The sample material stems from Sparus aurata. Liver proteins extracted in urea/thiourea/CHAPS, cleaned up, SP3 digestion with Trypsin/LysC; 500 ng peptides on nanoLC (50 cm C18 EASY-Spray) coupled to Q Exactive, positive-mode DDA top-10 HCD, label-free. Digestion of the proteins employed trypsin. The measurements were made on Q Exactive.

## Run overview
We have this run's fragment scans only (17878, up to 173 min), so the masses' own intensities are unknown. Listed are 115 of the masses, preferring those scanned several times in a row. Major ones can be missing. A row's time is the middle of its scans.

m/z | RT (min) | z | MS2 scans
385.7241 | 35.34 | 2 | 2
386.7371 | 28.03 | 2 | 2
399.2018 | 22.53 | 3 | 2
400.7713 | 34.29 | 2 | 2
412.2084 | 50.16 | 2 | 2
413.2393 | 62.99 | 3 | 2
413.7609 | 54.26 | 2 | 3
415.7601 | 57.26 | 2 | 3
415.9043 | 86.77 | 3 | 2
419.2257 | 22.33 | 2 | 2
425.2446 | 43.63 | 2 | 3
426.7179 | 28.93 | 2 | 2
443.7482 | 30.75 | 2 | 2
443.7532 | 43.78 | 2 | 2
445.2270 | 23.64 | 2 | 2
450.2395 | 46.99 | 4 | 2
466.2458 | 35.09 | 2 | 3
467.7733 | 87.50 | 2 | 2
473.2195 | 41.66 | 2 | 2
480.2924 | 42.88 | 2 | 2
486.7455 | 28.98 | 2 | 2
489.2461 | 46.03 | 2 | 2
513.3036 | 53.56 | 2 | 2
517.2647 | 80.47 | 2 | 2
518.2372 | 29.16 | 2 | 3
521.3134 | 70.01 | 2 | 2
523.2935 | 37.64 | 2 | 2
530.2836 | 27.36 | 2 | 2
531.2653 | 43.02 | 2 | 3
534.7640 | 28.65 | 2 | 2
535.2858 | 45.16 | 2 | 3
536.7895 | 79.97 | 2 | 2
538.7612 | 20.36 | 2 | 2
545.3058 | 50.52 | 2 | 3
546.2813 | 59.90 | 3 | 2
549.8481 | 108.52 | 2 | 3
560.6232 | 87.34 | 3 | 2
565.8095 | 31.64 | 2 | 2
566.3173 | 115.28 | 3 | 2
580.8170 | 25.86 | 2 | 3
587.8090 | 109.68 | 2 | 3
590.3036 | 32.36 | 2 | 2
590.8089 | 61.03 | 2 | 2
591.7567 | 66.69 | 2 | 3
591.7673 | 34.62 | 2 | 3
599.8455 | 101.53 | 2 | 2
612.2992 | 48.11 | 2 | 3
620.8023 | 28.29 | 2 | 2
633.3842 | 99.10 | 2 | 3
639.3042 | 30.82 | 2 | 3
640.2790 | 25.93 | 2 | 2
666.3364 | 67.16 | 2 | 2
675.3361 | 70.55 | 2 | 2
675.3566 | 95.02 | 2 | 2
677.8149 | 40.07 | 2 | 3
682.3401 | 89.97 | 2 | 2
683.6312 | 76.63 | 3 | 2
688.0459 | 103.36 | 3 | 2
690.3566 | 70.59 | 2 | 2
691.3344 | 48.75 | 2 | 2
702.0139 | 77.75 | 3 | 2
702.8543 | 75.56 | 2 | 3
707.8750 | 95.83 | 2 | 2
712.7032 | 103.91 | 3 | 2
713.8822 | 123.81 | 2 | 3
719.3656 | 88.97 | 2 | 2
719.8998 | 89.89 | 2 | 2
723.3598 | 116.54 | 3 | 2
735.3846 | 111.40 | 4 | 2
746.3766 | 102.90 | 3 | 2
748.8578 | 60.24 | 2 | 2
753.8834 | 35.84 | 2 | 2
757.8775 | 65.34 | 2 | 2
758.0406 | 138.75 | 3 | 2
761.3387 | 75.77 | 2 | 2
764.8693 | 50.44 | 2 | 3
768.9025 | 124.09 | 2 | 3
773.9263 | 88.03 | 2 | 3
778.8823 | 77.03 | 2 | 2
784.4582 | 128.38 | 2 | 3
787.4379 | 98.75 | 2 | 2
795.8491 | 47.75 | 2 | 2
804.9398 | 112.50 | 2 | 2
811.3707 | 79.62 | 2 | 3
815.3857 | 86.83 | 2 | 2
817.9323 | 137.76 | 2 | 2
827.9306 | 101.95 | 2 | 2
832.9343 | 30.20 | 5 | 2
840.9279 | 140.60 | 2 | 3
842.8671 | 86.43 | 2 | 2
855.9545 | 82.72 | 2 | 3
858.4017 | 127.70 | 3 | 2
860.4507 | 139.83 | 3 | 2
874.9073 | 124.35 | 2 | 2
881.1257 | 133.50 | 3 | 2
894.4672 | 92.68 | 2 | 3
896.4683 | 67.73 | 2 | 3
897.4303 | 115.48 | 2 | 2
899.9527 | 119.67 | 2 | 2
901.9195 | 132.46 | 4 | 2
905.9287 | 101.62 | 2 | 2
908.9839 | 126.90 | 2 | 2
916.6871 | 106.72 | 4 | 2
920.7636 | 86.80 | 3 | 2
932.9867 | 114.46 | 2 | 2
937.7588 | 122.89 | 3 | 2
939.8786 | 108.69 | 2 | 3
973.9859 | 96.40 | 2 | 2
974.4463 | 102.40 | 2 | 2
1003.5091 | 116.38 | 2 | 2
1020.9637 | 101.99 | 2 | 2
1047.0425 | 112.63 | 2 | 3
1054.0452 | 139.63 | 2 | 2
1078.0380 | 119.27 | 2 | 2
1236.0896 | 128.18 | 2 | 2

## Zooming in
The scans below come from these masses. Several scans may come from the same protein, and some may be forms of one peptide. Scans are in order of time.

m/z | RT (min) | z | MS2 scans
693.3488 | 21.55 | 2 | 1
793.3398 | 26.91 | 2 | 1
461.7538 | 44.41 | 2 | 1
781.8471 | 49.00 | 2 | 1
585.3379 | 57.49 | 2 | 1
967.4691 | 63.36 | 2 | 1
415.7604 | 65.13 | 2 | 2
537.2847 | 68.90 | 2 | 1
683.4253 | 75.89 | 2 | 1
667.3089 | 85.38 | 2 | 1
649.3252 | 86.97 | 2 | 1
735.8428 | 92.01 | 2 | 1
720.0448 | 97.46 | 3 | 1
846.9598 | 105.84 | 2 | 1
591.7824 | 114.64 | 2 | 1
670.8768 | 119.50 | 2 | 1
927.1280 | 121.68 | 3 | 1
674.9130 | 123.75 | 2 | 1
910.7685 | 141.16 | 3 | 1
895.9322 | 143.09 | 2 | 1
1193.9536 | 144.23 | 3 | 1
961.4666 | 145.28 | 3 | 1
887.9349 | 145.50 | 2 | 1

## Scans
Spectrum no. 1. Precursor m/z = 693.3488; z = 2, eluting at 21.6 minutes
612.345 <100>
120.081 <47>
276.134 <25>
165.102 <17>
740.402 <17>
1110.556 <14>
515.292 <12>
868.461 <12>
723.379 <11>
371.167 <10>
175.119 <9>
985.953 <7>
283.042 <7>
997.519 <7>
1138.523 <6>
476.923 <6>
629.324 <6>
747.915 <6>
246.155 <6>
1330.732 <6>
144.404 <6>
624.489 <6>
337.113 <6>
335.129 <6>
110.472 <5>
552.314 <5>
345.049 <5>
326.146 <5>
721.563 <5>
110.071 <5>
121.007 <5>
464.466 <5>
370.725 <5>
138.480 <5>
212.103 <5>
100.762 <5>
Labelled peaks: {"120.08": "Imm-F", "175.12": "y1", "246.16": "y2", "276.13": "b2", "371.17": "internal-QNQ", "515.29": "y5", "612.35": "y6", "723.38": "y7-NH3", "740.40": "y7", "868.46": "y8", "1110.56": "y10"}
Peptide: FQNQQQPPTAAR
Assignment confidence: 99%
Source protein: mRNA decay activator protein ZFP36 (zgc:162730, A0A671XU42)

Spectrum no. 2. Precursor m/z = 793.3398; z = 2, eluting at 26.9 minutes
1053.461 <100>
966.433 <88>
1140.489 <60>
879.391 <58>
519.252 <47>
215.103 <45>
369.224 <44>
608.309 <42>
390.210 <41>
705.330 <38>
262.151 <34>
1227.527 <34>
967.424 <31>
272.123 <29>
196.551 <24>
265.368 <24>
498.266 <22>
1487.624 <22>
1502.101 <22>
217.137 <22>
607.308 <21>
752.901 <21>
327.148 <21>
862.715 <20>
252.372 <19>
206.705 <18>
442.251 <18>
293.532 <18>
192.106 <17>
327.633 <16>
Labelled peaks: {"215.10": "b2", "262.15": "y2", "272.12": "b3", "390.21": "y3", "519.25": "y4", "705.33": "y5", "879.39": "y7", "966.43": "y8", "1053.46": "y9", "1140.49": "y10", "1227.53": "y11"}
Peptide: VDGSSSSSSSWEQSR
Assignment confidence: 99%
Source protein: a variant or close relative of Ig-like domain-containing protein (A0A671TI55)

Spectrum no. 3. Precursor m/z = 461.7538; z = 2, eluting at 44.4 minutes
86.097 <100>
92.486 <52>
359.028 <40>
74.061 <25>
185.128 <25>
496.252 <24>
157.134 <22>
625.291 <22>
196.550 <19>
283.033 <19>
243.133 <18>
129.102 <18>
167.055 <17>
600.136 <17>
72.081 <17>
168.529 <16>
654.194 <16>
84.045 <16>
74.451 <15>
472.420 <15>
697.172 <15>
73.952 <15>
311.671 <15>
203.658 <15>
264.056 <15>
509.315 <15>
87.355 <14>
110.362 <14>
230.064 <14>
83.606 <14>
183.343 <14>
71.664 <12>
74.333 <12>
Labelled peaks: {"74.06": "Imm-T", "84.05": "Imm-E-H2O", "86.10": "Imm-L/I", "157.13": "a2", "185.13": "b2", "496.25": "y4", "625.29": "y5"}
Peptide: LAIETGYR
Assignment confidence: 90%
Source protein: NADP-dependent oxidoreductase domain-containing protein (LOC115595426, A0A671V8K8)

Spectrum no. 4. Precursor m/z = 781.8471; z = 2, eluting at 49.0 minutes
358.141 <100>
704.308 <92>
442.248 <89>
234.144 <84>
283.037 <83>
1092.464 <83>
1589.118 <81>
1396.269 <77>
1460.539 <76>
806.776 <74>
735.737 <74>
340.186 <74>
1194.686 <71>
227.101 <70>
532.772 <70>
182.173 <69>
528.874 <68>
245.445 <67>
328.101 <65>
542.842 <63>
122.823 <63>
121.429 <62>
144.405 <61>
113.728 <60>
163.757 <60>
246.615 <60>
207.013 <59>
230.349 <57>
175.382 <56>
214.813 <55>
Labelled peaks: {"234.14": "y2", "358.14": "b3", "704.31": "y6", "1092.46": "y10"}
Peptide: MPELAESTPEEDSK
Assignment confidence: 90%
Source protein: Macrophage-capping protein (CAPG, A0A671VU84)

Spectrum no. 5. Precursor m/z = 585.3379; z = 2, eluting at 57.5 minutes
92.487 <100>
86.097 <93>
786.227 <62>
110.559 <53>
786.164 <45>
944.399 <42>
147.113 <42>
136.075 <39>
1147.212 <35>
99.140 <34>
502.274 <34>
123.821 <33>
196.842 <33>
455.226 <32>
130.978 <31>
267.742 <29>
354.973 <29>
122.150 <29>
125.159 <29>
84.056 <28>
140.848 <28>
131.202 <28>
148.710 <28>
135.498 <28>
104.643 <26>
Labelled peaks: -
Peptide: not identified

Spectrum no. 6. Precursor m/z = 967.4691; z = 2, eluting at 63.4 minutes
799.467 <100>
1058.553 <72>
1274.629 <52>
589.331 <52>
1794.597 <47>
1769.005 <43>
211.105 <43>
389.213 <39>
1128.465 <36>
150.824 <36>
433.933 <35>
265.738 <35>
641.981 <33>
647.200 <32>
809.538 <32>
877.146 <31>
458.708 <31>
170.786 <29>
Labelled peaks: {"389.21": "y3", "589.33": "y5", "799.47": "y7", "1058.55": "y10", "1274.63": "y12"}
Peptide: SASLTAESEGSDPISIQNK
Assignment confidence: 90%
Source protein: Insulin-like growth factor binding protein 7 (igfbp7, A0A671TTS6)

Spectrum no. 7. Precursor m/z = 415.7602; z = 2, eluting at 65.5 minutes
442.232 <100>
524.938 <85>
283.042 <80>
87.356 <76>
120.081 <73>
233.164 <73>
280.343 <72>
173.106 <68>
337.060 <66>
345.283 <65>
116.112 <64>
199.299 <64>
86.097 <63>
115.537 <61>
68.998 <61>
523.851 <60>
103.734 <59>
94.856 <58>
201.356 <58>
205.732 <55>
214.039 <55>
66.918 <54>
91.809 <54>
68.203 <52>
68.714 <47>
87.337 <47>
Labelled peaks: -
Peptide: unassigned

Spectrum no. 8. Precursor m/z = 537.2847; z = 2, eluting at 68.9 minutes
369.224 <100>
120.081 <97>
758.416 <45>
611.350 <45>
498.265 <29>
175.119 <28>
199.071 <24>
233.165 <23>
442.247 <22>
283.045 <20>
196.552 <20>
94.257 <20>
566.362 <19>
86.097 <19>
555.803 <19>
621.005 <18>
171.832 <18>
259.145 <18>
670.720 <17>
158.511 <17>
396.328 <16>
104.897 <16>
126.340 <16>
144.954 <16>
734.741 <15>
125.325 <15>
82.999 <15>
Labelled peaks: {"86.10": "Imm-L/I", "120.08": "Imm-F", "175.12": "y1", "199.07": "b2-H2O", "369.22": "y3", "498.27": "y4", "611.35": "y5", "758.42": "y6"}
Peptide: ESVFLEPPR
Assignment confidence: 99%
Source protein: UDP-glucuronosyltransferase (UGT1A1, A0A671XNX3)

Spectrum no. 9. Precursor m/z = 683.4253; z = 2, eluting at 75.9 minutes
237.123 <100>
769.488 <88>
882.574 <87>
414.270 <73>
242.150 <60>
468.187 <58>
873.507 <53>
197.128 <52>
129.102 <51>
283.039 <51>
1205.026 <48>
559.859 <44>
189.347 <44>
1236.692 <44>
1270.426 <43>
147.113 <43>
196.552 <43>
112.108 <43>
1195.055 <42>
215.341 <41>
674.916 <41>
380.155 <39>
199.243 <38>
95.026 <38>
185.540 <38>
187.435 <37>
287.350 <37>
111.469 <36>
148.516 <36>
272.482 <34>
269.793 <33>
Labelled peaks: {"129.10": "y1-H2O", "147.11": "y1", "242.15": "b2", "414.27": "y4", "674.92": "parent-NH3++", "769.49": "y7", "882.57": "y8"}
Peptide: QLELILNKPGLK
Assignment confidence: 55%
Other possibilities: QLELLLNKPGLK (prob. 30%)
Source protein: NADP-dependent oxidoreductase domain-containing protein (LOC115595426, A0A671V8K8)

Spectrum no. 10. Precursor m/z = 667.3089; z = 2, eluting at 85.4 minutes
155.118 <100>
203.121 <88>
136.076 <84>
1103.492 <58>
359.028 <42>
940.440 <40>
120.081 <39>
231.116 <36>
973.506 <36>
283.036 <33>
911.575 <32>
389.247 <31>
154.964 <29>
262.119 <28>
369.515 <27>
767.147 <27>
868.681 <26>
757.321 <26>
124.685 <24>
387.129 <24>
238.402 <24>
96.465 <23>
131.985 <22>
Labelled peaks: {"120.08": "Imm-F", "136.08": "Imm-Y", "203.12": "a2", "231.12": "b2", "389.25": "y3", "940.44": "y8", "1103.49": "y9"}
Peptide: VMYSSFDDLTR
Assignment confidence: 90%
Source protein: UDP-glucuronosyltransferase (UGT1A1, A0A671XNX3)

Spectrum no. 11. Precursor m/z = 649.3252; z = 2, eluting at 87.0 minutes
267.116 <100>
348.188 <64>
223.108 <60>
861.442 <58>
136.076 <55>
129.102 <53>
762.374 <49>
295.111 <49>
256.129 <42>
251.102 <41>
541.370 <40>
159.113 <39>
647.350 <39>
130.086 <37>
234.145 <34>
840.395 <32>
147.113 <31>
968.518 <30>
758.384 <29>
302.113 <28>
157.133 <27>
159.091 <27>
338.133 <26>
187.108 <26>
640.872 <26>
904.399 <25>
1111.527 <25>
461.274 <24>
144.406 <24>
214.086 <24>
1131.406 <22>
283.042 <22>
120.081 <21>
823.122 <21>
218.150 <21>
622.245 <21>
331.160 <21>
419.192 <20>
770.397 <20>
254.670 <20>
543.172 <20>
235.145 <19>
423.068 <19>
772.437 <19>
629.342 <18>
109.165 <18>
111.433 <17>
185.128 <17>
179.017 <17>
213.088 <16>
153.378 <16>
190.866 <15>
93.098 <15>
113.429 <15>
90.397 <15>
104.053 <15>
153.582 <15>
Labelled peaks: {"129.10": "y1-H2O", "130.09": "y1-NH3", "136.08": "Imm-Y", "147.11": "y1", "159.09": "Imm-W", "159.11": "a2", "187.11": "b2", "234.15": "y2", "256.13": "b3-H2O", "331.16": "y3-NH3", "338.13": "internal-SSY", "348.19": "y3", "419.19": "b4-H2O", "461.27": "y4", "629.34": "y5-H2O", "647.35": "y5", "762.37": "y6", "861.44": "y7", "1111.53": "y9"}
Peptide: VSSYVDWINSK
Assignment confidence: 99%
Source protein: Elastase 2 like (LOC115584357, A0A671X6W7)

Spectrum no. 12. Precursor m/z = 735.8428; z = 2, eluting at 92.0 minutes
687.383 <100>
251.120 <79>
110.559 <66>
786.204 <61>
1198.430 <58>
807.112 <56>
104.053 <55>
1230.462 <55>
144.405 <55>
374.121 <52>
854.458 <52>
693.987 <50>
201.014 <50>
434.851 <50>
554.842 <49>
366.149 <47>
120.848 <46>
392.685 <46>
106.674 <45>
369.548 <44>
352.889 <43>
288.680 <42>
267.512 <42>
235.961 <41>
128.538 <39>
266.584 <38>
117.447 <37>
Labelled peaks: {"104.05": "Imm-M", "251.12": "a2", "366.15": "b3", "687.38": "y6"}
Peptide: MFSMTGEPMNVVK
Assignment confidence: 60%
Source protein: Microsomal triglyceride transfer protein (MTTP, A0A671WSY9), if the peptide is right

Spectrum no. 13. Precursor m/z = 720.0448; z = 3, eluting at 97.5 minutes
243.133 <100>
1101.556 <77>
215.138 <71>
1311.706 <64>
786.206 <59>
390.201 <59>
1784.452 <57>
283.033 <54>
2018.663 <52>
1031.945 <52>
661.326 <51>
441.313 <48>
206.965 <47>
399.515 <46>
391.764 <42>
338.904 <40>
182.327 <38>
Labelled peaks: {"215.14": "a2", "243.13": "b2", "390.20": "b3", "1101.56": "y10", "1311.71": "y12"}
Peptide: IEFIDAGTPITNTHYIGAPK
Assignment confidence: 60%
Source protein: All-trans-retinol 13,14-reductase (RETSAT, A0A671VYE8), if the peptide is right

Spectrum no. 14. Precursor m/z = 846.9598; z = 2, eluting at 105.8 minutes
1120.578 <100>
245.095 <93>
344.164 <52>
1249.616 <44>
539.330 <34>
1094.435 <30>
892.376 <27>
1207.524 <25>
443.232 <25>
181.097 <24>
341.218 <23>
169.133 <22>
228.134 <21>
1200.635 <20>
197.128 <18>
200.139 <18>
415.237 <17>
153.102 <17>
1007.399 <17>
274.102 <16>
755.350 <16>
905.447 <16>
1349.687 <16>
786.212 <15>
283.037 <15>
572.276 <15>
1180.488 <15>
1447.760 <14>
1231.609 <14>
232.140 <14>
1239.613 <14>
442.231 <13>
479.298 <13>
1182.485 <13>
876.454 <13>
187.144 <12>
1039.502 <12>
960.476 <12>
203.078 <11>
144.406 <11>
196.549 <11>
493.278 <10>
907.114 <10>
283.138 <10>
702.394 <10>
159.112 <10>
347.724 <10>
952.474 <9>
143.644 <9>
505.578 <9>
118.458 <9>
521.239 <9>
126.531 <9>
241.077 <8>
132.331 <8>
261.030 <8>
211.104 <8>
Labelled peaks: {"200.14": "a2", "228.13": "b2", "341.22": "b3", "521.24": "y4", "755.35": "y6", "1039.50": "y9", "1239.61": "y11", "1447.76": "y13-H2O"}
Peptide: NLLLSIGNLPHEMNK
Assignment confidence: 90%
Source protein: Microsomal triglyceride transfer protein (MTTP, A0A671WSY9)

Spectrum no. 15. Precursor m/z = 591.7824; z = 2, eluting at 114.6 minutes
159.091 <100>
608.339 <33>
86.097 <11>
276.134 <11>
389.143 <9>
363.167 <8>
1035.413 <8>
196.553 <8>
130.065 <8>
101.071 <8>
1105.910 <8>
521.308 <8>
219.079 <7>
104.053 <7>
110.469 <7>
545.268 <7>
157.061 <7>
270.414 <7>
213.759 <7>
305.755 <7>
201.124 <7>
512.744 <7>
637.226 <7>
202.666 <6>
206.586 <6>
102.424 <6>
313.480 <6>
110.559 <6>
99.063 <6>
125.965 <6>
Labelled peaks: {"101.07": "Imm-Q", "159.09": "Imm-W", "276.13": "internal-FQ", "363.17": "internal-SFQ", "389.14": "b3", "521.31": "y4", "608.34": "y5"}
Peptide: SDWWSFQVK
Assignment confidence: 90%
Source protein: Elastase 2 like (LOC115584357, A0A671X6W7)

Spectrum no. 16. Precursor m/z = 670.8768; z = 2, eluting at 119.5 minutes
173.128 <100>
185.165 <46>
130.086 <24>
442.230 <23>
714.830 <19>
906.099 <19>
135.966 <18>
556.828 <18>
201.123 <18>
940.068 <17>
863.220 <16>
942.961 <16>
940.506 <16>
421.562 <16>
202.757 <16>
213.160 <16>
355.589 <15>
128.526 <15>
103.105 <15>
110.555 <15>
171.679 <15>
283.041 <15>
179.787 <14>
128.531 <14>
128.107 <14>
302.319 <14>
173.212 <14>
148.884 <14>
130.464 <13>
Labelled peaks: {"130.09": "y1-NH3", "173.13": "a2", "201.12": "b2", "940.51": "y8"}
Peptide: TVTVGEYALLFK
Assignment confidence: 60%
Source protein: Amine oxidase (AOC3, A0A671UNM2), if the peptide is right

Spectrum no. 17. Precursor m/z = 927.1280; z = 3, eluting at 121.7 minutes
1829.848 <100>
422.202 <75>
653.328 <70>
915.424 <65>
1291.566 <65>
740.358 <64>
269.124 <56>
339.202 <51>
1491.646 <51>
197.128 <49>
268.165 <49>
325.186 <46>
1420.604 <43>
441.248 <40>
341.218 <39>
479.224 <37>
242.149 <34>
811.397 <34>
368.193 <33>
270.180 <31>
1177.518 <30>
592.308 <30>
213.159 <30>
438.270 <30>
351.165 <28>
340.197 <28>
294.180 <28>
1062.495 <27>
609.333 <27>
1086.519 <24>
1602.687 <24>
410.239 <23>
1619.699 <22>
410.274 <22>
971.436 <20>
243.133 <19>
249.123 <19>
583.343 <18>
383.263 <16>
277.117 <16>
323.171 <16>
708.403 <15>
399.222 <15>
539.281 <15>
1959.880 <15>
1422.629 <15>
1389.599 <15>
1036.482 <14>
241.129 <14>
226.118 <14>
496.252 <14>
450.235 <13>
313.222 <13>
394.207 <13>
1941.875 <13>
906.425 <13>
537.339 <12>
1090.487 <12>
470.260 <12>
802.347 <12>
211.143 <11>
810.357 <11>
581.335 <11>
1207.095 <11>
Labelled peaks: {"197.13": "internal-PV", "211.14": "internal-PI", "213.16": "internal-IV", "241.13": "a3", "242.15": "internal-IQ", "243.13": "internal-IE", "268.17": "internal-PVA", "269.12": "b3", "270.18": "internal-GIV", "294.18": "y2", "325.19": "internal-PVAG", "339.20": "internal-PIQ", "340.20": "a4", "341.22": "internal-VAGI", "351.17": "b4-NH3", "368.19": "b4", "383.26": "internal-GIVI", "410.24": "internal-PIQA", "422.20": "b5-NH3", "438.27": "internal-PVAGI", "441.25": "y3", "479.22": "b6-NH3", "496.25": "b6", "537.34": "internal-PVAGIV", "539.28": "internal-PIQAE", "592.31": "b7-NH3", "609.33": "b7", "653.33": "y5", "708.40": "b8", "740.36": "y6", "810.36": "y15++", "811.40": "y7", "906.43": "y17-H2O++", "915.42": "y17++", "971.44": "y18-NH3++", "1036.48": "y19++", "1062.50": "y9", "1177.52": "y10", "1291.57": "y12", "1420.60": "y13", "1491.65": "y14", "1602.69": "y15-NH3", "1619.70": "y15", "1829.85": "y17", "1941.88": "y18-NH3"}
Peptide: GNPVAGIVIEPIQAEGGDNHASPDFFK
Assignment confidence: 99%
Source protein: 4-aminobutyrate aminotransferase, mitochondrial (ABAT, A0A671UYV3)

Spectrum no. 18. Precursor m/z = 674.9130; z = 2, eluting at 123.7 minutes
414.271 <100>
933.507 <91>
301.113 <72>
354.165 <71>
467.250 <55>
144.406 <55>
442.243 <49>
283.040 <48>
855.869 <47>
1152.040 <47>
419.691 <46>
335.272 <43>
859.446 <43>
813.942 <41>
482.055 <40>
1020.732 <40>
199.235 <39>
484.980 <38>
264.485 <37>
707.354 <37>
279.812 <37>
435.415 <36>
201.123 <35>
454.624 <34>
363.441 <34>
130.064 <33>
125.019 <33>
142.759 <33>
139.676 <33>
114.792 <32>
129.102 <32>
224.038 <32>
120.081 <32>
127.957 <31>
Labelled peaks: {"129.10": "y1-H2O", "354.17": "b3", "414.27": "y4", "467.25": "b4"}
Peptide: (pyro)-QLELILNKPGLK
Assignment confidence: 55%
Other possibilities: (pyro)-QLELLLNKPGLK (prob. 30%)
Source protein: NADP-dependent oxidoreductase domain-containing protein (LOC115595426, A0A671V8K8)

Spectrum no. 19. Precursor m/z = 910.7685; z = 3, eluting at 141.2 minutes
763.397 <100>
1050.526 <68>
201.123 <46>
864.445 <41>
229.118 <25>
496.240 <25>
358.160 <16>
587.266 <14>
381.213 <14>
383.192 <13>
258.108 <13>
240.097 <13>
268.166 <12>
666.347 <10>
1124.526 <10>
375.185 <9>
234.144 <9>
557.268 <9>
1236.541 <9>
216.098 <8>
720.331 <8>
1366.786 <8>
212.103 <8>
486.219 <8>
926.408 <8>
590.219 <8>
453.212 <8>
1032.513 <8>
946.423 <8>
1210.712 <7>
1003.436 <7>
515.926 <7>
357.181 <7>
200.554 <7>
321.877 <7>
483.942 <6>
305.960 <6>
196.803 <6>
Labelled peaks: {"201.12": "a2", "216.10": "internal-SQ", "229.12": "b2", "234.14": "y2", "240.10": "internal-EQ-H2O", "258.11": "internal-EQ", "268.17": "internal-PAV", "358.16": "b3", "375.19": "internal-SSSL", "381.21": "y3", "383.19": "internal-PAVD", "486.22": "b4", "496.24": "y4", "587.27": "b5", "666.35": "y6", "763.40": "y7", "864.45": "y8", "1032.51": "y9-H2O", "1050.53": "y9"}
Peptide: DLEQTSSSLYSQNNIWTPAVDFSK
Assignment confidence: 99%
Source protein: Amine oxidase (AOC3, A0A671UNM2)

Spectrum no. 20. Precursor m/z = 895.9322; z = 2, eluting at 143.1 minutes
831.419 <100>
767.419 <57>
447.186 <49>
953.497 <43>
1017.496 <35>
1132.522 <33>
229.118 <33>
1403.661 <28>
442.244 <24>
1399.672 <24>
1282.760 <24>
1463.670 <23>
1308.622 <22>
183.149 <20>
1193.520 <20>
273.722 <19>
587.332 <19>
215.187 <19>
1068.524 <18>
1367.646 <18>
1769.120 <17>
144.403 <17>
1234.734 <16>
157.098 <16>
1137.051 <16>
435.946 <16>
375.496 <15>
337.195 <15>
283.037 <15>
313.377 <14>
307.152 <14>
Labelled peaks: {"229.12": "b2", "447.19": "internal-PSFD", "587.33": "y5", "767.42": "y7-CH4SO", "831.42": "y7", "953.50": "y8-CH4SO", "1017.50": "y8", "1068.52": "y9-CH4SO", "1132.52": "y9", "1308.62": "b12-CH4SO", "1399.67": "y12-CH4SO", "1463.67": "y12"}
Peptide: LDVPSFDWPM(ox)APFPR
Assignment confidence: 90%
Source protein: 4-aminobutyrate aminotransferase, mitochondrial (ABAT, A0A671UYV3)

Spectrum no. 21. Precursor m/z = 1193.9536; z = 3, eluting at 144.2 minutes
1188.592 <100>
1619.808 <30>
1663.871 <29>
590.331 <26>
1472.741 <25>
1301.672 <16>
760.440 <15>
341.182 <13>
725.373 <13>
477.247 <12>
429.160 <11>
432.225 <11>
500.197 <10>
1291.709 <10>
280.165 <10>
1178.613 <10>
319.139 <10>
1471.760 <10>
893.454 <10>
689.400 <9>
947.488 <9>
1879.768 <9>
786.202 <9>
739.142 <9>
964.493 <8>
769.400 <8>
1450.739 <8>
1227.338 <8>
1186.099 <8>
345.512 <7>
Labelled peaks: {"319.14": "internal-FGN", "341.18": "internal-PDK", "429.16": "internal-PTDD", "432.23": "internal-FGNL", "477.25": "y4", "500.20": "internal-PTDDA", "590.33": "y5", "689.40": "y6", "760.44": "y7", "1178.61": "b11", "1188.59": "y11", "1291.71": "b12", "1301.67": "y12", "1471.76": "y28++", "1472.74": "y14", "1619.81": "y15", "1663.87": "b16"}
Peptide: LTPNPDKPMIALSIGDPTVFGNLPTDDAVLQAMK
Assignment confidence: 90%
Source protein: Tyrosine aminotransferase (TAT, A0A671UT67)

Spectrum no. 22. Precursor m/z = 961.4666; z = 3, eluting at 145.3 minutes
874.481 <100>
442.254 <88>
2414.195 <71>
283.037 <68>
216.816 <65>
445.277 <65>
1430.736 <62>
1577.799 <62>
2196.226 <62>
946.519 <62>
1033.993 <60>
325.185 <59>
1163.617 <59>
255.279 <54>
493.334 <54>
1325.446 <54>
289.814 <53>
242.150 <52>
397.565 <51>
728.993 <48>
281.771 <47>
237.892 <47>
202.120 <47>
Labelled peaks: {"242.15": "b3", "325.19": "b4-H2O", "445.28": "y4", "874.48": "y8", "1033.99": "y18++", "1163.62": "y11"}
Peptide: AGLTMNDIDVFEFHEAFAGQIMANLK
Assignment confidence: 60%
Source protein: Trifunctional enzyme subunit beta, mitochondrial (HADHB, A0A671VLM2), if the peptide is right

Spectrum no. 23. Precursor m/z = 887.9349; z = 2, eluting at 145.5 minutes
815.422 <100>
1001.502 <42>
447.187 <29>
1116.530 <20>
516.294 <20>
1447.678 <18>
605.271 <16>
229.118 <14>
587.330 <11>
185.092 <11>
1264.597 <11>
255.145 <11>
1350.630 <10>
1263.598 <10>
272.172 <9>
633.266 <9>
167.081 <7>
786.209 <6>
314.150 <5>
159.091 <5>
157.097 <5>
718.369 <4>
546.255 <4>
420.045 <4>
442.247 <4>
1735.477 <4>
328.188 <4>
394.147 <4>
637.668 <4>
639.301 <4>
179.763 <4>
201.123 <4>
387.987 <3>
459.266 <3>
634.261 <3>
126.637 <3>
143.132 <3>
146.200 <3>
Relative to scan 20, this peptide measures about 15.99 Da lighter. Shared peaks include that scan's b2 and y5. Moved by the same mass: that scan's y7 to 815.42, y8 to 1001.50, y9 to 1116.53, y12 to 1447.68.
Labelled peaks: {"157.10": "internal-PS-CO", "159.09": "Imm-W", "167.08": "internal-PS-H2O", "185.09": "internal-PS", "201.12": "a2", "229.12": "b2", "255.15": "y2-NH3", "272.17": "y2", "328.19": "b3", "447.19": "internal-PSFD", "516.29": "y4", "587.33": "y5", "633.27": "internal-PSFDW", "718.37": "y6", "815.42": "y7", "1001.50": "y8", "1116.53": "y9", "1263.60": "y10", "1264.60": "y10 13C", "1350.63": "y11", "1447.68": "y12"}
Peptide: LDVPSFDWPMAPFPR
Assignment confidence: 99%
Source protein: 4-aminobutyrate aminotransferase, mitochondrial (ABAT, A0A671UYV3)

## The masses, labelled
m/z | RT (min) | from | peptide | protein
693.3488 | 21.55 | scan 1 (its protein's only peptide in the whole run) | FQNQQQPPTAAR | mRNA decay activator protein ZFP36 (A0A671XU42) (rests on one peptide)
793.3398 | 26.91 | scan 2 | VDGSSSSSSSWEQSR | a variant or close relative of Ig-like domain-containing protein (A0A671TI55)
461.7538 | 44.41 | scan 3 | LAIETGYR | NADP-dependent oxidoreductase domain-containing protein (A0A671V8K8)
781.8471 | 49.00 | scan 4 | MPELAESTPEEDSK | CAPG
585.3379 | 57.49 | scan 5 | unassigned | -
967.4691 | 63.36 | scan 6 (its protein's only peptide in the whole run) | SASLTAESEGSDPISIQNK | igfbp7 (rests on one peptide)
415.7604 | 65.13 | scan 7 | unassigned | -
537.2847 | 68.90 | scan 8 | ESVFLEPPR | UGT1A1
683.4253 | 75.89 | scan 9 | QLELILNKPGLK (I or L uncertain) | NADP-dependent oxidoreductase domain-containing protein (A0A671V8K8)
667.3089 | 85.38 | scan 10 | VMYSSFDDLTR | UGT1A1
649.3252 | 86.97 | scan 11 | VSSYVDWINSK | Elastase 2 like (A0A671X6W7)
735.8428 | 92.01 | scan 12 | MFSMTGEPMNVVK (uncertain) | MTTP, if the peptide is right
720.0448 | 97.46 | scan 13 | IEFIDAGTPITNTHYIGAPK (uncertain) | RETSAT, if the peptide is right
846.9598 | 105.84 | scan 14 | NLLLSIGNLPHEMNK | MTTP
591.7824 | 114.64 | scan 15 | SDWWSFQVK | Elastase 2 like (A0A671X6W7)
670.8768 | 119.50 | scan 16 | TVTVGEYALLFK (uncertain) | AOC3, if the peptide is right
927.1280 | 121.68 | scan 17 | GNPVAGIVIEPIQAEGGDNHASPDFFK | ABAT
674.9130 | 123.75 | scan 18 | (pyro)-QLELILNKPGLK (I or L uncertain) | NADP-dependent oxidoreductase domain-containing protein (A0A671V8K8)
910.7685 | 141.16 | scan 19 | DLEQTSSSLYSQNNIWTPAVDFSK | AOC3
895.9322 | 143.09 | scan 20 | LDVPSFDWPM(ox)APFPR | ABAT
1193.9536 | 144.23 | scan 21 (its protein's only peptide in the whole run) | LTPNPDKPMIALSIGDPTVFGNLPTDDAVLQAMK | TAT (rests on one peptide)
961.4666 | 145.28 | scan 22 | AGLTMNDIDVFEFHEAFAGQIMANLK (uncertain) | HADHB, if the peptide is right
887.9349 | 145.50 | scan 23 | LDVPSFDWPMAPFPR | ABAT

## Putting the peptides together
- Scans 3, 9 and 18: 2 peptides of NADP-dependent oxidoreductase domain-containing protein (LOC115595426, A0A671V8K8). These scans cover residues 43-50 and 175-186 of its 328 residues.
- Scans 8 and 10: 2 peptides of UDP-glucuronosyltransferase (UGT1A1, A0A671XNX3). These scans cover residues 96-104 and 224-234 of its 528 residues.
- Scans 11 and 15: 2 peptides of Elastase 2 like (LOC115584357, A0A671X6W7). These scans cover residues 188-196 and 254-264 of its 268 residues.
- Scans 17, 20 and 23: 2 peptides of 4-aminobutyrate aminotransferase, mitochondrial (ABAT, A0A671UYV3). These scans cover residues 236-250 and 284-310 of its 512 residues.